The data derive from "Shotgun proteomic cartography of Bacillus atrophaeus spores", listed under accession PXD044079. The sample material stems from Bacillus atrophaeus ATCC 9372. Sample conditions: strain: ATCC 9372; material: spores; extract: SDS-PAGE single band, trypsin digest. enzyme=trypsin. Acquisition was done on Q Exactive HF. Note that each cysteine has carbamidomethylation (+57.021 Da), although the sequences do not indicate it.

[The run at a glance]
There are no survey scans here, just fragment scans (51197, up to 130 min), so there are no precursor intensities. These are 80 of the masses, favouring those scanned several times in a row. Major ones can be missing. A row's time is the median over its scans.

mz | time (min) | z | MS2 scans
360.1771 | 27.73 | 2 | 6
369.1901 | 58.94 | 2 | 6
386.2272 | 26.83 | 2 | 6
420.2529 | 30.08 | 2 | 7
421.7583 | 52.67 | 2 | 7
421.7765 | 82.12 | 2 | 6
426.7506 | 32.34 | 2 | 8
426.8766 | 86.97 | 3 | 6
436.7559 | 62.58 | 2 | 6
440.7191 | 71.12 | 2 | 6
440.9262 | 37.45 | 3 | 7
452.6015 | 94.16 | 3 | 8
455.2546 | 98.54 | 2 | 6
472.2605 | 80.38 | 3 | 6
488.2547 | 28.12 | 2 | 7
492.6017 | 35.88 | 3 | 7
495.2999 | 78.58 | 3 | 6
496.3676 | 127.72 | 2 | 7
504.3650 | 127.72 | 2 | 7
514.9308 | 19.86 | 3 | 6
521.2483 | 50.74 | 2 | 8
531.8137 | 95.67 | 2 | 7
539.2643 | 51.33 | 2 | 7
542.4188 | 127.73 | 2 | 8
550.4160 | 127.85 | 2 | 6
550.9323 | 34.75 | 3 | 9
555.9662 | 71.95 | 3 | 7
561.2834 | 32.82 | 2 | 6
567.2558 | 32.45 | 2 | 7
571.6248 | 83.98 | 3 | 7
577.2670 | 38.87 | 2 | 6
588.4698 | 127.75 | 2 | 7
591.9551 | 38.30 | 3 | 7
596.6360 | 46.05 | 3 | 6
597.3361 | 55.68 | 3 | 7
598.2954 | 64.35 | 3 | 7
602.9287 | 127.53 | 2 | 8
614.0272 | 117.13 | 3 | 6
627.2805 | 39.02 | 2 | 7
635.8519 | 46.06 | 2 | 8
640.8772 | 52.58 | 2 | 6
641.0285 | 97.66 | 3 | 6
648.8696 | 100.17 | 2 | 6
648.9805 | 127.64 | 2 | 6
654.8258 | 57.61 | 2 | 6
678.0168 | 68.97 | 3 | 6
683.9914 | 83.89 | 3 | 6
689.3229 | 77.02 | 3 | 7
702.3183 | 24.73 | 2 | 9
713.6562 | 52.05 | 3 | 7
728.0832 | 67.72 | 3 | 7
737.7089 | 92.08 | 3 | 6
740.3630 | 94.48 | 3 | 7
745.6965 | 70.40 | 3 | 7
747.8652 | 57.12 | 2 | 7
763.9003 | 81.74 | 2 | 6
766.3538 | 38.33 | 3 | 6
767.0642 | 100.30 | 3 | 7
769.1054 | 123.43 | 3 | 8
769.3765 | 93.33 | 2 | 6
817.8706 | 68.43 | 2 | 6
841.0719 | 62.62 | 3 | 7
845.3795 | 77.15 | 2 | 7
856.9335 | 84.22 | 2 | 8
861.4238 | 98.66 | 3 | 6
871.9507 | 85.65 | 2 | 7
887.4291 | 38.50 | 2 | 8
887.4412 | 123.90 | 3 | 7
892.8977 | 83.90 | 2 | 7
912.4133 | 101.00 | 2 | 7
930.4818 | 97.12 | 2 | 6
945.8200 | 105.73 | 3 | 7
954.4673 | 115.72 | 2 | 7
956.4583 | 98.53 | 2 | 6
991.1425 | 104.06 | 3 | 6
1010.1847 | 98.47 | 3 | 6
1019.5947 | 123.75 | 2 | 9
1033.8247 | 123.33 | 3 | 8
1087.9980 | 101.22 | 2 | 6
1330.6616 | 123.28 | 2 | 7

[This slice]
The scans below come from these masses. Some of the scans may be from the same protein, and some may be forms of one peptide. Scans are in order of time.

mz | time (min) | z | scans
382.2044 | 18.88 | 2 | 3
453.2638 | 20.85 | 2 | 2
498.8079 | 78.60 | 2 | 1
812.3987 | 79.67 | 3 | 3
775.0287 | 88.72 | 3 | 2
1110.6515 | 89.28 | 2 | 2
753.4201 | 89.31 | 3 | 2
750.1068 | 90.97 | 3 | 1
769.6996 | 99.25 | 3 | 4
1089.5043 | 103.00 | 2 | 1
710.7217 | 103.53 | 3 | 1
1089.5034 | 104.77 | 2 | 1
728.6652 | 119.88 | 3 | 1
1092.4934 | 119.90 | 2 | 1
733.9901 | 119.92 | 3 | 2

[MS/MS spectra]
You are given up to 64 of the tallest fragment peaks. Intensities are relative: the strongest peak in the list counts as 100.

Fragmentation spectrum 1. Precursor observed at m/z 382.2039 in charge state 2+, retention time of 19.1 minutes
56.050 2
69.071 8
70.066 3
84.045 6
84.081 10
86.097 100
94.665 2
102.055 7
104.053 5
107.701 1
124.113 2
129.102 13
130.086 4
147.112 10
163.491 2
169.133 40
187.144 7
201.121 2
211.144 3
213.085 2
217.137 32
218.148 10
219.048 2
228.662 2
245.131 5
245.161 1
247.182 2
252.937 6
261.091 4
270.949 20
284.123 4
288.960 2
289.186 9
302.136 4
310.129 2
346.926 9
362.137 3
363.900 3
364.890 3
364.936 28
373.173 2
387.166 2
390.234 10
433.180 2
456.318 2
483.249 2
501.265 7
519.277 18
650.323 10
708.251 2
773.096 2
Suggested sequence: IMETAAK
Estimated probability: 0.99
Fragment matches:
y1+ 147.112
y2+ 218.148
y3+ 289.186
y4+ 390.234
y5+ 519.277
y6+ 650.323
b2+ 245.131
y1-H2O+ 129.102
y1-NH3+ 130.086
y2-NH3+ 201.121
y5-H2O+ 501.265
a2+ 217.137
internal ME 261.091
internal ETA-H2O 284.123
internal ETA 302.136
internal MET 362.137
internal ETAA 373.173
immonium E-H2O 84.045
immonium K-NH3 84.081
immonium L/I 86.097
immonium E 102.055
immonium M 104.053

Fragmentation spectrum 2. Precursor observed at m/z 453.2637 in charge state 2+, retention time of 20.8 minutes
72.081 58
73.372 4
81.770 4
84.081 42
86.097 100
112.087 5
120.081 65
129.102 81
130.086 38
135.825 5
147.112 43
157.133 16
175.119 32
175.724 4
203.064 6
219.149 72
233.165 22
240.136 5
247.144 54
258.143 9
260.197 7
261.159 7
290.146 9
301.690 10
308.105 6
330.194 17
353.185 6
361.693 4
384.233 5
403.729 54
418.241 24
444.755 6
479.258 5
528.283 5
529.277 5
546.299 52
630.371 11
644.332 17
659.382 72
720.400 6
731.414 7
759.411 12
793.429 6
Suggested sequence: VFIQKDR
Estimated probability: 0.99
Fragment matches:
y1+ 175.119
y2+ 290.146
y3+ 418.241
y4+ 546.299
y5+ 659.382
y5++ 330.194
y6++ 403.729
b2+ 247.144
b6+ 731.414
y4-H2O+ 528.283
y4-NH3+ 529.277
a2+ 219.149
precursor-NH3++ 444.755
internal FI-CO 233.165
internal FI 261.159
immonium V 72.081
immonium K-NH3 84.081
immonium L/I 86.097
immonium R-NH3 112.087
immonium F 120.081

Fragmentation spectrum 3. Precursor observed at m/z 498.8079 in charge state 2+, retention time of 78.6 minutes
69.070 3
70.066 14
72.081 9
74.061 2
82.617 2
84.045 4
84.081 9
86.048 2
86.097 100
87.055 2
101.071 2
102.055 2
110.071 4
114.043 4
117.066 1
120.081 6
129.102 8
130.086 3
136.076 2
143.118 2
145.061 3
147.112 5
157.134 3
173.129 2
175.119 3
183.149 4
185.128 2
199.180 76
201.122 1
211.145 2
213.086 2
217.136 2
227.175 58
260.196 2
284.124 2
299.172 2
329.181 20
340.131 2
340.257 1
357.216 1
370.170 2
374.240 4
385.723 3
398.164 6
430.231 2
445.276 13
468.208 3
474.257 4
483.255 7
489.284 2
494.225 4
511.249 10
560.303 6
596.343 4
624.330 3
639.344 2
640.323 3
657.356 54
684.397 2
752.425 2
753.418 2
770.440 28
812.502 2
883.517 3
Suggested sequence: IILPDANLK
Estimated probability: 0.99
Fragment matches:
y1+ 147.112
y2+ 260.196
y3+ 374.240
y4+ 445.276
y5+ 560.303
y6+ 657.356
y6++ 329.181
y7+ 770.440
y7++ 385.723
y8+ 883.517
b2+ 227.175
b3+ 340.257
y1-H2O+ 129.102
y1-NH3+ 130.086
y3-NH3+ 357.216
y6-H2O+ 639.344
y6-NH3+ 640.323
y7-H2O+ 752.425
y7-NH3+ 753.418
a2+ 199.180
internal LP-CO 183.149
internal LP 211.145
internal PD 213.086
internal PDA 284.124
internal ANL 299.172
internal PDAN 398.164
internal PDANL 511.249
immonium P 70.066
immonium K-NH3 84.081
immonium L/I 86.097
immonium N 87.055

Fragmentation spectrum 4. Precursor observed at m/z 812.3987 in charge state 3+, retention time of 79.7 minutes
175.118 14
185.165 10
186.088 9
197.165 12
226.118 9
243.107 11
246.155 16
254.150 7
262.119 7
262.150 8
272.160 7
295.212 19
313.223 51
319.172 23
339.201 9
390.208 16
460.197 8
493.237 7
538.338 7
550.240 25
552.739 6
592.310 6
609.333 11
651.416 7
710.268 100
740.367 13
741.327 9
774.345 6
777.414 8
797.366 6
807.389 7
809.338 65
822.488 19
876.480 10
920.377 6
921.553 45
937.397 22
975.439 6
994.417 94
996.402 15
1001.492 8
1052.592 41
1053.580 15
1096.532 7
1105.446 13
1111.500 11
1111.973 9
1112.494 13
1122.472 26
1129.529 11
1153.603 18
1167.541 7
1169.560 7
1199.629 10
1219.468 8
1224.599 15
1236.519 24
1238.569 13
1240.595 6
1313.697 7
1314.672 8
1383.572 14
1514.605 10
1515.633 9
Suggested sequence: KAIPGALNGVMFNQGQVCCAGSR
Estimated probability: 0.99
Fragment matches:
y1+ 175.118
y2+ 262.150
y3+ 319.172
y4+ 390.208
y5+ 550.240
y6+ 710.268
y7+ 809.338
y8+ 937.397
y9+ 994.417
y10+ 1122.472
y11+ 1236.519
y12+ 1383.572
b3+ 313.223
b6+ 538.338
b7+ 651.416
b9+ 822.488
b10+ 921.553
b11+ 1052.592
b13+ 1313.697
y8-NH3+ 920.377
y8-H2O++ 460.197
y10-NH3+ 1105.446
y10-H2O++ 552.739
b3-H2O+ 295.212
internal QG 186.088
internal PGA 226.118
internal NQ 243.107
internal FN 262.119
internal AIPG 339.201

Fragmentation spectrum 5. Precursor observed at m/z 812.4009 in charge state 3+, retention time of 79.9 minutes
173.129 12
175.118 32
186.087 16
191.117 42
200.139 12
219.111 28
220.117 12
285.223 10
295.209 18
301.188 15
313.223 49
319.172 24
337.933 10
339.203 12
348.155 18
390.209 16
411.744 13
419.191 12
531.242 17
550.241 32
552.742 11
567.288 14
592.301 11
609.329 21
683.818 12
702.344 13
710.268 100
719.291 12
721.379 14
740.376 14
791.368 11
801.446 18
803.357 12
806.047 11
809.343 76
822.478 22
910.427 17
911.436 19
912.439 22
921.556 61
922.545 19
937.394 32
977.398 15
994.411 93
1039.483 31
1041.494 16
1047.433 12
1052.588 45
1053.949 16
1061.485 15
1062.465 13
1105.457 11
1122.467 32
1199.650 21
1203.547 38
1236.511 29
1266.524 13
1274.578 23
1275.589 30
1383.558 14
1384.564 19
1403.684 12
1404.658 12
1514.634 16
Same precursor as scan 4 and at about the same time. Shared peaks include that scan's y4+, y5+, y6+, y7+, y8+, y9+, y10+ and y11+.
Suggested sequence: KAIPGALNGVMFNQGQVCCAGSR
Estimated probability: 0.90
Fragment matches:
y1+ 175.118
y3+ 319.172
y4+ 390.209
y5+ 550.241
y6+ 710.268
y7+ 809.343
y8+ 937.394
y9+ 994.411
y10+ 1122.467
y11+ 1236.511
y13+ 1514.634
b2+ 200.139
b3+ 313.223
b9+ 822.478
b9++ 411.744
b10+ 921.556
b11+ 1052.588
b12+ 1199.650
b14++ 721.379
y9-NH3+ 977.398
y10-NH3+ 1105.457
y10-H2O++ 552.742
b3-H2O+ 295.209
internal QG 186.087
internal AIPG 339.203

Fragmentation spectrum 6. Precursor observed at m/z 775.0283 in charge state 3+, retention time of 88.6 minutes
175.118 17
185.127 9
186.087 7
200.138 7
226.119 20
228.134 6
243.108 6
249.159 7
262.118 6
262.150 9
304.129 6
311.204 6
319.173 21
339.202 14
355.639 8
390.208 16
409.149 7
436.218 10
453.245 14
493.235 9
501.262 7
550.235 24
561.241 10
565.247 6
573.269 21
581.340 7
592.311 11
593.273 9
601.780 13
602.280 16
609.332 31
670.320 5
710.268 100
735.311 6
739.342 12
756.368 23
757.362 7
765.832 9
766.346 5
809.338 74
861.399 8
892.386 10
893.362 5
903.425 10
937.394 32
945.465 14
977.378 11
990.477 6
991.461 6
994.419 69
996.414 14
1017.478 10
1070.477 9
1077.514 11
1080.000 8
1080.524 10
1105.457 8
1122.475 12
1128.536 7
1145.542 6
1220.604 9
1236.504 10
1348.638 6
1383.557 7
Compared with scan 4, this peptide measures about 112.11 Da lighter. Recurring here: scan 4's y3+, y4+, y5+, y6+, y7+, y8+, y9+ and y10+.
Suggested sequence: AIPGALNGVM[Oxidation]FNQGQVCCAGSR
Estimated probability: 0.99
Fragment matches:
y1+ 175.118
y2+ 262.150
y3+ 319.173
y4+ 390.208
y5+ 550.235
y6+ 710.268
y6++ 355.639
y7+ 809.338
y8+ 937.394
y9+ 994.419
y10+ 1122.475
b2+ 185.127
b4+ 339.202
y10-NH3+ 1105.457
a4+ 311.204
internal QG 186.087
internal LN-CO 200.138
internal PGA 226.119
internal LN 228.134
internal NQ 243.108
internal FN 262.118
internal GVM[Oxidation] 304.129
internal M[Oxidation]FN 409.149
internal PGALN 453.245

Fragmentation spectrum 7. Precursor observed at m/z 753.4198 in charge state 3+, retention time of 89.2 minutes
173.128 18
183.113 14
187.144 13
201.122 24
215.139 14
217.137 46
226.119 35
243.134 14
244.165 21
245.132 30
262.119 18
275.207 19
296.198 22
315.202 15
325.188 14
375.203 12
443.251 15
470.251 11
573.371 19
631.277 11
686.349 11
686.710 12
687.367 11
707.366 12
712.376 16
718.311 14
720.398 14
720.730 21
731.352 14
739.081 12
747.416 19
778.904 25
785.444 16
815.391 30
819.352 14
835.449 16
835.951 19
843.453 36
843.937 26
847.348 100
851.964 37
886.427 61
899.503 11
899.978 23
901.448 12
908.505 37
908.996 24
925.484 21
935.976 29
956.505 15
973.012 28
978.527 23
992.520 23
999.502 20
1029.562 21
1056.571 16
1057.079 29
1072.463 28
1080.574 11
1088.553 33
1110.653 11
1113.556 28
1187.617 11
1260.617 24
Suggested sequence: VTLELGGKSPNIILPDANLKK with a calcium ion in place of two protons (+37.947 Da); the site is not settled
Estimated probability: 0.40
Fragment matches:
y2+ 275.207
y5+ 573.371
y12++ 687.367
y16++ 851.964
y17++ 908.505
y18++ 973.012
y19++ 1029.562
y19+++ 686.710
y20+++ 720.398
b2+ 201.122
b4+ 443.251
b16++ 843.453
b18++ 935.976
b19++ 992.520
b20++ 1056.571
y17-H2O++ 899.503
y17-NH3++ 899.978
b2-H2O+ 183.113
b3-H2O+ 296.198
a2+ 173.128
precursor-H2O+++ 747.416
internal PNI 325.188
y20+++ M+1 720.730
b20++ M+1 1057.079

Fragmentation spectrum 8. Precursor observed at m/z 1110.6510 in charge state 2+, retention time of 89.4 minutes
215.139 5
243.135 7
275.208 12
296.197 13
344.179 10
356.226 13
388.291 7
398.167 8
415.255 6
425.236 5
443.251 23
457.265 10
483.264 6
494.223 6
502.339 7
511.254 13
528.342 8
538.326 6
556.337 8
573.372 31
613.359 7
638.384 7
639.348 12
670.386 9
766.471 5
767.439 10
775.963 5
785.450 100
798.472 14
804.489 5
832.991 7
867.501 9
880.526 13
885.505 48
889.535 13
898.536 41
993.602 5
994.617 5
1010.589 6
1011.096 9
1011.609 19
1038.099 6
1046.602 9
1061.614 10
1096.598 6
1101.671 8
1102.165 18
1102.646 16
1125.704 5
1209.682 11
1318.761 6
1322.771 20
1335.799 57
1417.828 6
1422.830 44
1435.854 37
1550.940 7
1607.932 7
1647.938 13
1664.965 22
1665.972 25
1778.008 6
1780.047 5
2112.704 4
Suggested sequence: VTLELGGKSPNIILPDANLKK
Estimated probability: 0.99
Fragment matches:
y2+ 275.208
y3+ 388.291
y4+ 502.339
y5+ 573.372
y7+ 785.450
y8+ 898.536
y9+ 1011.609
y12+ 1335.799
y13+ 1422.830
y14+ 1550.940
y14++ 775.963
y15+ 1607.932
y15++ 804.489
y16+ 1664.965
y16++ 832.991
y17++ 889.535
y19++ 1010.589
b4+ 443.251
b5+ 556.337
b6+ 613.359
b7+ 670.386
b8+ 798.472
b9+ 885.505
b11+ 1096.598
b12+ 1209.682
b13+ 1322.771
b14+ 1435.854
b16+ 1647.938
y7-H2O+ 767.439
y8-H2O+ 880.526
y9-H2O+ 993.602
y12-NH3+ 1318.761
b3-H2O+ 296.197
b4-H2O+ 425.236
b5-H2O+ 538.326
b9-H2O+ 867.501
b10-NH3++ 483.264
b14-H2O+ 1417.828
a4+ 415.255
a5+ 528.342
internal TL 215.139
internal LE 243.135
internal TLE 344.179
internal PDAN 398.167
internal TLEL 457.265
internal PDANL 511.254
internal PDANLK 639.348
y19++ M+1 1011.096
y16+ M+1 1665.972

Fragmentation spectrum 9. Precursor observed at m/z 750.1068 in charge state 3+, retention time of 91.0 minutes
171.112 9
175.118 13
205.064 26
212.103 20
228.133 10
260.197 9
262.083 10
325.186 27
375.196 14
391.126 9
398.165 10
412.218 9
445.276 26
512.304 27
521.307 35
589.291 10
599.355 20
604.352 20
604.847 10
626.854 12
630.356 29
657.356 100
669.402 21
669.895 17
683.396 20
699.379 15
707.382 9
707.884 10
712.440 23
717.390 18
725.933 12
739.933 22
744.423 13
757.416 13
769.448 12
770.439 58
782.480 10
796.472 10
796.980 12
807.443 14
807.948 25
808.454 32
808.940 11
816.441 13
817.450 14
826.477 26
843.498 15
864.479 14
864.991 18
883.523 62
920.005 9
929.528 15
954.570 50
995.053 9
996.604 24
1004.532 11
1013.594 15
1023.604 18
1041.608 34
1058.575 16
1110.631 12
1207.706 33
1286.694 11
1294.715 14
Against scan 3, the neutral mass is about 1251.70 Da heavier. Shared peaks include scan 3's y2+, y4+, y6+, y7+ and y8+.
Suggested sequence: RVTLELGGKSPNIILPDANLK
Estimated probability: 0.99
Fragment matches:
y2+ 260.197
y4+ 445.276
y6+ 657.356
y7+ 770.439
y8+ 883.523
y9+ 996.604
y10+ 1110.631
y11+ 1207.706
y11++ 604.352
y12+ 1294.715
b5+ 599.355
b6+ 712.440
b7+ 769.448
b8+ 826.477
b9+ 954.570
b10+ 1041.608
b10++ 521.307
b12++ 626.854
b13++ 683.396
b14++ 739.933
b15++ 796.472
b19++ 995.053
b8-H2O+ 808.454
b10-H2O+ 1023.604
b10-H2O++ 512.304
b18-NH3++ 929.528
precursor-NH3+++ 744.423
internal LG 171.112
internal PN 212.103
internal NI 228.133
internal PNI 325.186
internal PDAN 398.165
internal SPNI 412.218
b15++ M+1 796.980
Further peaks fit a co-eluting peptide: M[Oxidation]GGEQITVQNLEIVKVDAER (3+), giving y1+ 175.118, b2+ 205.064, b3+ 262.083, y3+ 375.196, b4+ 391.126, y5+ 589.291, y6+ 717.390

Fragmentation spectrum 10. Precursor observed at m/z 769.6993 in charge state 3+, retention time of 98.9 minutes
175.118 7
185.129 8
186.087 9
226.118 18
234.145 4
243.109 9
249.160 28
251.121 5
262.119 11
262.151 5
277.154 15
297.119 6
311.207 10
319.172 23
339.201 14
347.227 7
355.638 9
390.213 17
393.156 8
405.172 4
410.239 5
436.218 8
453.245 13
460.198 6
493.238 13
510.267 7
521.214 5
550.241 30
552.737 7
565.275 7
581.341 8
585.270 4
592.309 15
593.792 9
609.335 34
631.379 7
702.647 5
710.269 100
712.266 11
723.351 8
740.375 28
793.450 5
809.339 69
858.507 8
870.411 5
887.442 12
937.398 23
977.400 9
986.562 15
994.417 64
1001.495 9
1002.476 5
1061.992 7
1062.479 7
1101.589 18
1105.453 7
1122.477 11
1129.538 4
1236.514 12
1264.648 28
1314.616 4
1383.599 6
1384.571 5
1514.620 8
Compared with scan 6, the neutral mass is about 15.99 Da lighter. Recurring here: scan 6's y4+, y5+, y6+, y6++, y7+, y8+, y9+ and y10+.
Suggested sequence: AIPGALNGVMFNQGQVCCAGSR
Estimated probability: 0.99
Fragment matches:
y1+ 175.118
y2+ 262.151
y3+ 319.172
y4+ 390.213
y5+ 550.241
y6+ 710.269
y6++ 355.638
y7+ 809.339
y7++ 405.172
y8+ 937.398
y9+ 994.417
y10+ 1122.477
y11+ 1236.514
y12+ 1383.599
y13+ 1514.620
y20++ 1061.992
b2+ 185.129
b4+ 339.201
b5+ 410.239
b9+ 793.450
y8-H2O++ 460.198
y9-NH3+ 977.400
y10-NH3+ 1105.453
y10-H2O++ 552.737
a4+ 311.207
internal QG 186.087
internal PGA 226.118
internal NQ 243.109
internal FN 262.119
internal MFN 393.156
internal PGALN 453.245
internal PGALNG 510.267
internal MFNQ 521.214

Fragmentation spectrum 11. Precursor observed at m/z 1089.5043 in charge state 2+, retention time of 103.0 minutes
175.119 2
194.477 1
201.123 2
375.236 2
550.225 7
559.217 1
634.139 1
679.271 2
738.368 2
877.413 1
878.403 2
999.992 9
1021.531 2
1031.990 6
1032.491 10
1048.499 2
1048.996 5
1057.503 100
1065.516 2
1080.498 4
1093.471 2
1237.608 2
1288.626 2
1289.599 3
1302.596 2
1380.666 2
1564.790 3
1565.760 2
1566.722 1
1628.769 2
Suggested sequence: DRYDEVVSEM[Oxidation]VTYAESLR
Estimated probability: 0.90
Fragment matches:
y1+ 175.119
y3+ 375.236
y6+ 738.368
y14+ 1628.769
y17++ 1031.990
b4+ 550.225
b5+ 679.271
b7+ 877.413
b9+ 1093.471
y9-CH4SO+ 1021.531
y11-CH4SO+ 1237.608
y14-CH4SO+ 1564.790
y17-CH4SO++ 999.992
precursor-CH4SO++ 1057.503
precursor-H2O++ 1080.498
y17++ M+1 1032.491

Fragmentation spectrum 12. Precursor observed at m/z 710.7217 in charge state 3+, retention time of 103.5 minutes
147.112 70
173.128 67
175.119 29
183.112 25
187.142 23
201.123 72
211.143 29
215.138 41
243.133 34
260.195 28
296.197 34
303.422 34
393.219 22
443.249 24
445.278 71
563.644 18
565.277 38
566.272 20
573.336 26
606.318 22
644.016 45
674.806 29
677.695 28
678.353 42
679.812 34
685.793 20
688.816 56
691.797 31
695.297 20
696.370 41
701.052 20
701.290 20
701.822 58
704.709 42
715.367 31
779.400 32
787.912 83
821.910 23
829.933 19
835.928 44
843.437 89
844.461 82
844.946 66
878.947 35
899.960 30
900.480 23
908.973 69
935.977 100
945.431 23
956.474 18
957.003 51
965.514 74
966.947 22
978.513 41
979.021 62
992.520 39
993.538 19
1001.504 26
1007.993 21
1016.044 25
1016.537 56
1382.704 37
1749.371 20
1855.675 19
Against scan 8, the neutral mass is about 90.14 Da lighter. Shared peaks include that scan's b4+. Shifted by that mass, divided by the ion's charge: that scan's y7+ to 695.297 (y6+ here), y16++ to 787.912 (y15++ here), y17++ to 844.461 (y16++ here), y19++ to 965.514 (y18++ here).
Suggested sequence: VTLELGGKSPNIILPDANLK and a calcium ion in place of two protons (+37.947 Da), position not fixed by the fragments
Estimated probability: 0.90
Fragment matches:
y1+ 147.112
y2+ 260.195
y4+ 445.278
y6+ 695.297
y15++ 787.912
y16++ 844.461
y17++ 908.973
y17+++ 606.318
y18++ 965.514
y18+++ 644.016
y19++ 1016.044
y19+++ 677.695
b2+ 201.123
b4+ 443.249
b16++ 843.437
b17++ 878.947
b18++ 935.977
b19++ 992.520
y9-H2O+ 1016.537
y15-NH3++ 779.400
y16-NH3++ 835.928
y17-H2O++ 899.960
y18-NH3++ 957.003
b2-H2O+ 183.112
b3-H2O+ 296.197
a2+ 173.128
precursor-H2O+++ 704.709
internal TL-CO 187.142
internal LP 211.143
internal TL 215.138
internal LE 243.133

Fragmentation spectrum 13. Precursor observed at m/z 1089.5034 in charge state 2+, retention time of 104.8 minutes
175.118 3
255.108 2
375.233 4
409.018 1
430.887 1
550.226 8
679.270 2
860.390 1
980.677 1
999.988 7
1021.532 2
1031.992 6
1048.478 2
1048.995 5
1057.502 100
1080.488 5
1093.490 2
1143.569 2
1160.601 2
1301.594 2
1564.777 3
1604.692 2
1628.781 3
The same precursor as scan 11, but 2 min later. The peaks in common include scan 11's b4+, b5+, b9+, y1+, y3+, y14+ and y17++.
Suggested sequence: DRYDEVVSEM[Oxidation]VTYAESLR
Estimated probability: 0.90
Fragment matches:
y1+ 175.118
y3+ 375.233
y11+ 1301.594
y14+ 1628.781
y17++ 1031.992
b4+ 550.226
b5+ 679.270
b9+ 1093.490
y9-CH4SO+ 1021.532
y14-CH4SO+ 1564.777
y17-CH4SO++ 999.988
b2-NH3+ 255.108
b7-NH3+ 860.390
precursor-CH4SO++ 1057.502
precursor-H2O++ 1080.488

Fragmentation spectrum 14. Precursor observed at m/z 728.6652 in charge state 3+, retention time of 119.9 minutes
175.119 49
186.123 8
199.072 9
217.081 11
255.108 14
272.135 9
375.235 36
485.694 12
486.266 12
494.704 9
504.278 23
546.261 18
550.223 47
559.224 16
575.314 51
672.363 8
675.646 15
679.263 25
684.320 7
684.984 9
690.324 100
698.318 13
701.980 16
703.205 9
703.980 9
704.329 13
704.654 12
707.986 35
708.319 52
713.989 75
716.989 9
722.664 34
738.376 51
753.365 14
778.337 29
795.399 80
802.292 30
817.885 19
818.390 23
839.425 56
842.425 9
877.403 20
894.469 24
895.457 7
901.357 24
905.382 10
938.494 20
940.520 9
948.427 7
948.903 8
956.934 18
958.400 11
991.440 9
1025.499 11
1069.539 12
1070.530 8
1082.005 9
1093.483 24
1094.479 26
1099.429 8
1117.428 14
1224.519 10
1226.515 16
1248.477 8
Relative to scan 11, this peptide measures about 5.98 Da heavier. The peaks in common include scan 11's b4+, b5+, b7+, y1+, y3+ and y6+.
Suggested sequence: DRYDEVVSEMVTYAESLR plus a sodium ion in place of a proton (+21.982 Da), site not determined
Estimated probability: 0.90
Fragment matches:
y1+ 175.119
y3+ 375.235
y4+ 504.278
y5+ 575.314
y6+ 738.376
y7+ 839.425
y8+ 938.494
y9+ 1069.539
y13++ 753.365
y14++ 817.885
y16++ 956.934
y17+++ 690.324
b2+ 272.135
b4+ 550.223
b5+ 679.263
b6+ 778.337
b7+ 877.403
b15++ 905.382
b16++ 948.903
y4-H2O+ 486.266
y16-NH3++ 948.427
b2-NH3+ 255.108
precursor-H2O+++ 722.664
internal ES-H2O 199.072
internal ES 217.081
y14++ M+1 818.390

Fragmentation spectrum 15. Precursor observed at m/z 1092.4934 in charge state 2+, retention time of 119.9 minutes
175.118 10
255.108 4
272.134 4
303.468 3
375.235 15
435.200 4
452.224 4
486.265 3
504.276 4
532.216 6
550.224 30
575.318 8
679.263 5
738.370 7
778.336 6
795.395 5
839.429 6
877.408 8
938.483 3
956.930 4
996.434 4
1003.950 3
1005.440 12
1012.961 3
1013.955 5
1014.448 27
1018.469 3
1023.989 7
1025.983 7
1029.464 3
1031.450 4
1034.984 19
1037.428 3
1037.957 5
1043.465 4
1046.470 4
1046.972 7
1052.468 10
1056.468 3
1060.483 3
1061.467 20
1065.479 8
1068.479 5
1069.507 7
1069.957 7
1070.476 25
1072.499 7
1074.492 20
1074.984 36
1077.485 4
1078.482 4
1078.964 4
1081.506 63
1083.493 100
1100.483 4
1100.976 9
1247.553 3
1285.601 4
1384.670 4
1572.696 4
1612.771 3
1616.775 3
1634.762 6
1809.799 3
Same neutral mass as scan 14, in a different charge state and at about the same time. A modification may sit on another residue here, which would move the fragments between the two sites. Shared peaks include that scan's y1+, y3+, y4+, y5+, y6+, y7+, y8+ and y16++.
Suggested sequence: DRYDEVVSEMVTYAESLR and a sodium ion in place of a proton (+21.982 Da), position not fixed by the fragments
Estimated probability: 0.90
Fragment matches:
y1+ 175.118
y3+ 375.235
y4+ 504.276
y5+ 575.318
y6+ 738.370
y7+ 839.429
y8+ 938.483
y11+ 1285.601
y12+ 1384.670
y14+ 1634.762
y16++ 956.930
y17++ 1034.984
b2+ 272.134
b3+ 435.200
b4+ 550.224
b17++ 1005.440
y4-H2O+ 486.265
y14-H2O+ 1616.775
y17-H2O++ 1025.983
b2-NH3+ 255.108
b4-H2O+ 532.216
b17-H2O++ 996.434
precursor-H2O++ 1083.493

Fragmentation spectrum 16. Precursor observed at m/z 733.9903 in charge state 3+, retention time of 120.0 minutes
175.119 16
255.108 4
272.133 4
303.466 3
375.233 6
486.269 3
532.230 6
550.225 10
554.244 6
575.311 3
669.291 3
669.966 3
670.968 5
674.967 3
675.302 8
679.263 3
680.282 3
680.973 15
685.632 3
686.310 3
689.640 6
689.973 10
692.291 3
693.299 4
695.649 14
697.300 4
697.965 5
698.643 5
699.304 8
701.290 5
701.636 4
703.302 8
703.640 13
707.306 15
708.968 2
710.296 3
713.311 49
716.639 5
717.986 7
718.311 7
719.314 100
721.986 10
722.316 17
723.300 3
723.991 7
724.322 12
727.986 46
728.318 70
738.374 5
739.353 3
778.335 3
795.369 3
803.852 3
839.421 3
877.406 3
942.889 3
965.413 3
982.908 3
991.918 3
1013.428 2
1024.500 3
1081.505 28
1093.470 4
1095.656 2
Suggested sequence: none found

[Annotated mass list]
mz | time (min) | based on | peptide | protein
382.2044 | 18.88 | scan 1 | IMETAAK | Aldehyde dehydrogenase (A0ABM5LXD2)
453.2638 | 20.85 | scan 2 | VFIQKDR | Aldehyde dehydrogenase (A0ABM5LXD2)
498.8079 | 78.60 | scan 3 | IILPDANLK | Aldehyde dehydrogenase (A0ABM5LXD2)
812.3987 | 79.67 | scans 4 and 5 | KAIPGALNGVMFNQGQVCCAGSR | Aldehyde dehydrogenase (A0ABM5LXD2)
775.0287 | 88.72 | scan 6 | AIPGALNGVM[Oxidation]FNQGQVCCAGSR | Aldehyde dehydrogenase (A0ABM5LXD2)
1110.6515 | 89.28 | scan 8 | VTLELGGKSPNIILPDANLKK | Aldehyde dehydrogenase (A0ABM5LXD2)
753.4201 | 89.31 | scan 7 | VTLELGGKSPNIILPDANLKK plus a calcium ion in place of two protons (+37.947 Da), site not determined (only a guess) | Aldehyde dehydrogenase (A0ABM5LXD2), if the peptide is right
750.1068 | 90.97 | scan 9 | RVTLELGGKSPNIILPDANLK | Aldehyde dehydrogenase (A0ABM5LXD2)
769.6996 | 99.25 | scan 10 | AIPGALNGVMFNQGQVCCAGSR | Aldehyde dehydrogenase (A0ABM5LXD2)
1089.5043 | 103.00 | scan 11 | DRYDEVVSEM[Oxidation]VTYAESLR | Aldehyde dehydrogenase (A0ABM5LXD2)
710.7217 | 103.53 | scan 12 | VTLELGGKSPNIILPDANLK and a calcium ion in place of two protons (+37.947 Da), position not fixed by the fragments | Aldehyde dehydrogenase (A0ABM5LXD2)
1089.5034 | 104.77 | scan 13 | DRYDEVVSEM[Oxidation]VTYAESLR | Aldehyde dehydrogenase (A0ABM5LXD2)
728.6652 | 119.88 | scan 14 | DRYDEVVSEMVTYAESLR with a sodium ion in place of a proton (+21.982 Da); the site is not settled | Aldehyde dehydrogenase (A0ABM5LXD2)
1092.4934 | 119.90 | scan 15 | DRYDEVVSEMVTYAESLR plus a sodium ion in place of a proton (+21.982 Da), site not determined | Aldehyde dehydrogenase (A0ABM5LXD2)
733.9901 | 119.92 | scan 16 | unknown | -

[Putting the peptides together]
- Scans 1, 2, 3, 4, 5, 6, 8, 9, 10, 11, 12, 13, 14 and 15: 9 peptides of Aldehyde dehydrogenase (BATR1942_08325, A0ABM5LXD2). These scans cover residues 252-258 and 262-328 of its 495 residues. Scan 7 may belong here too.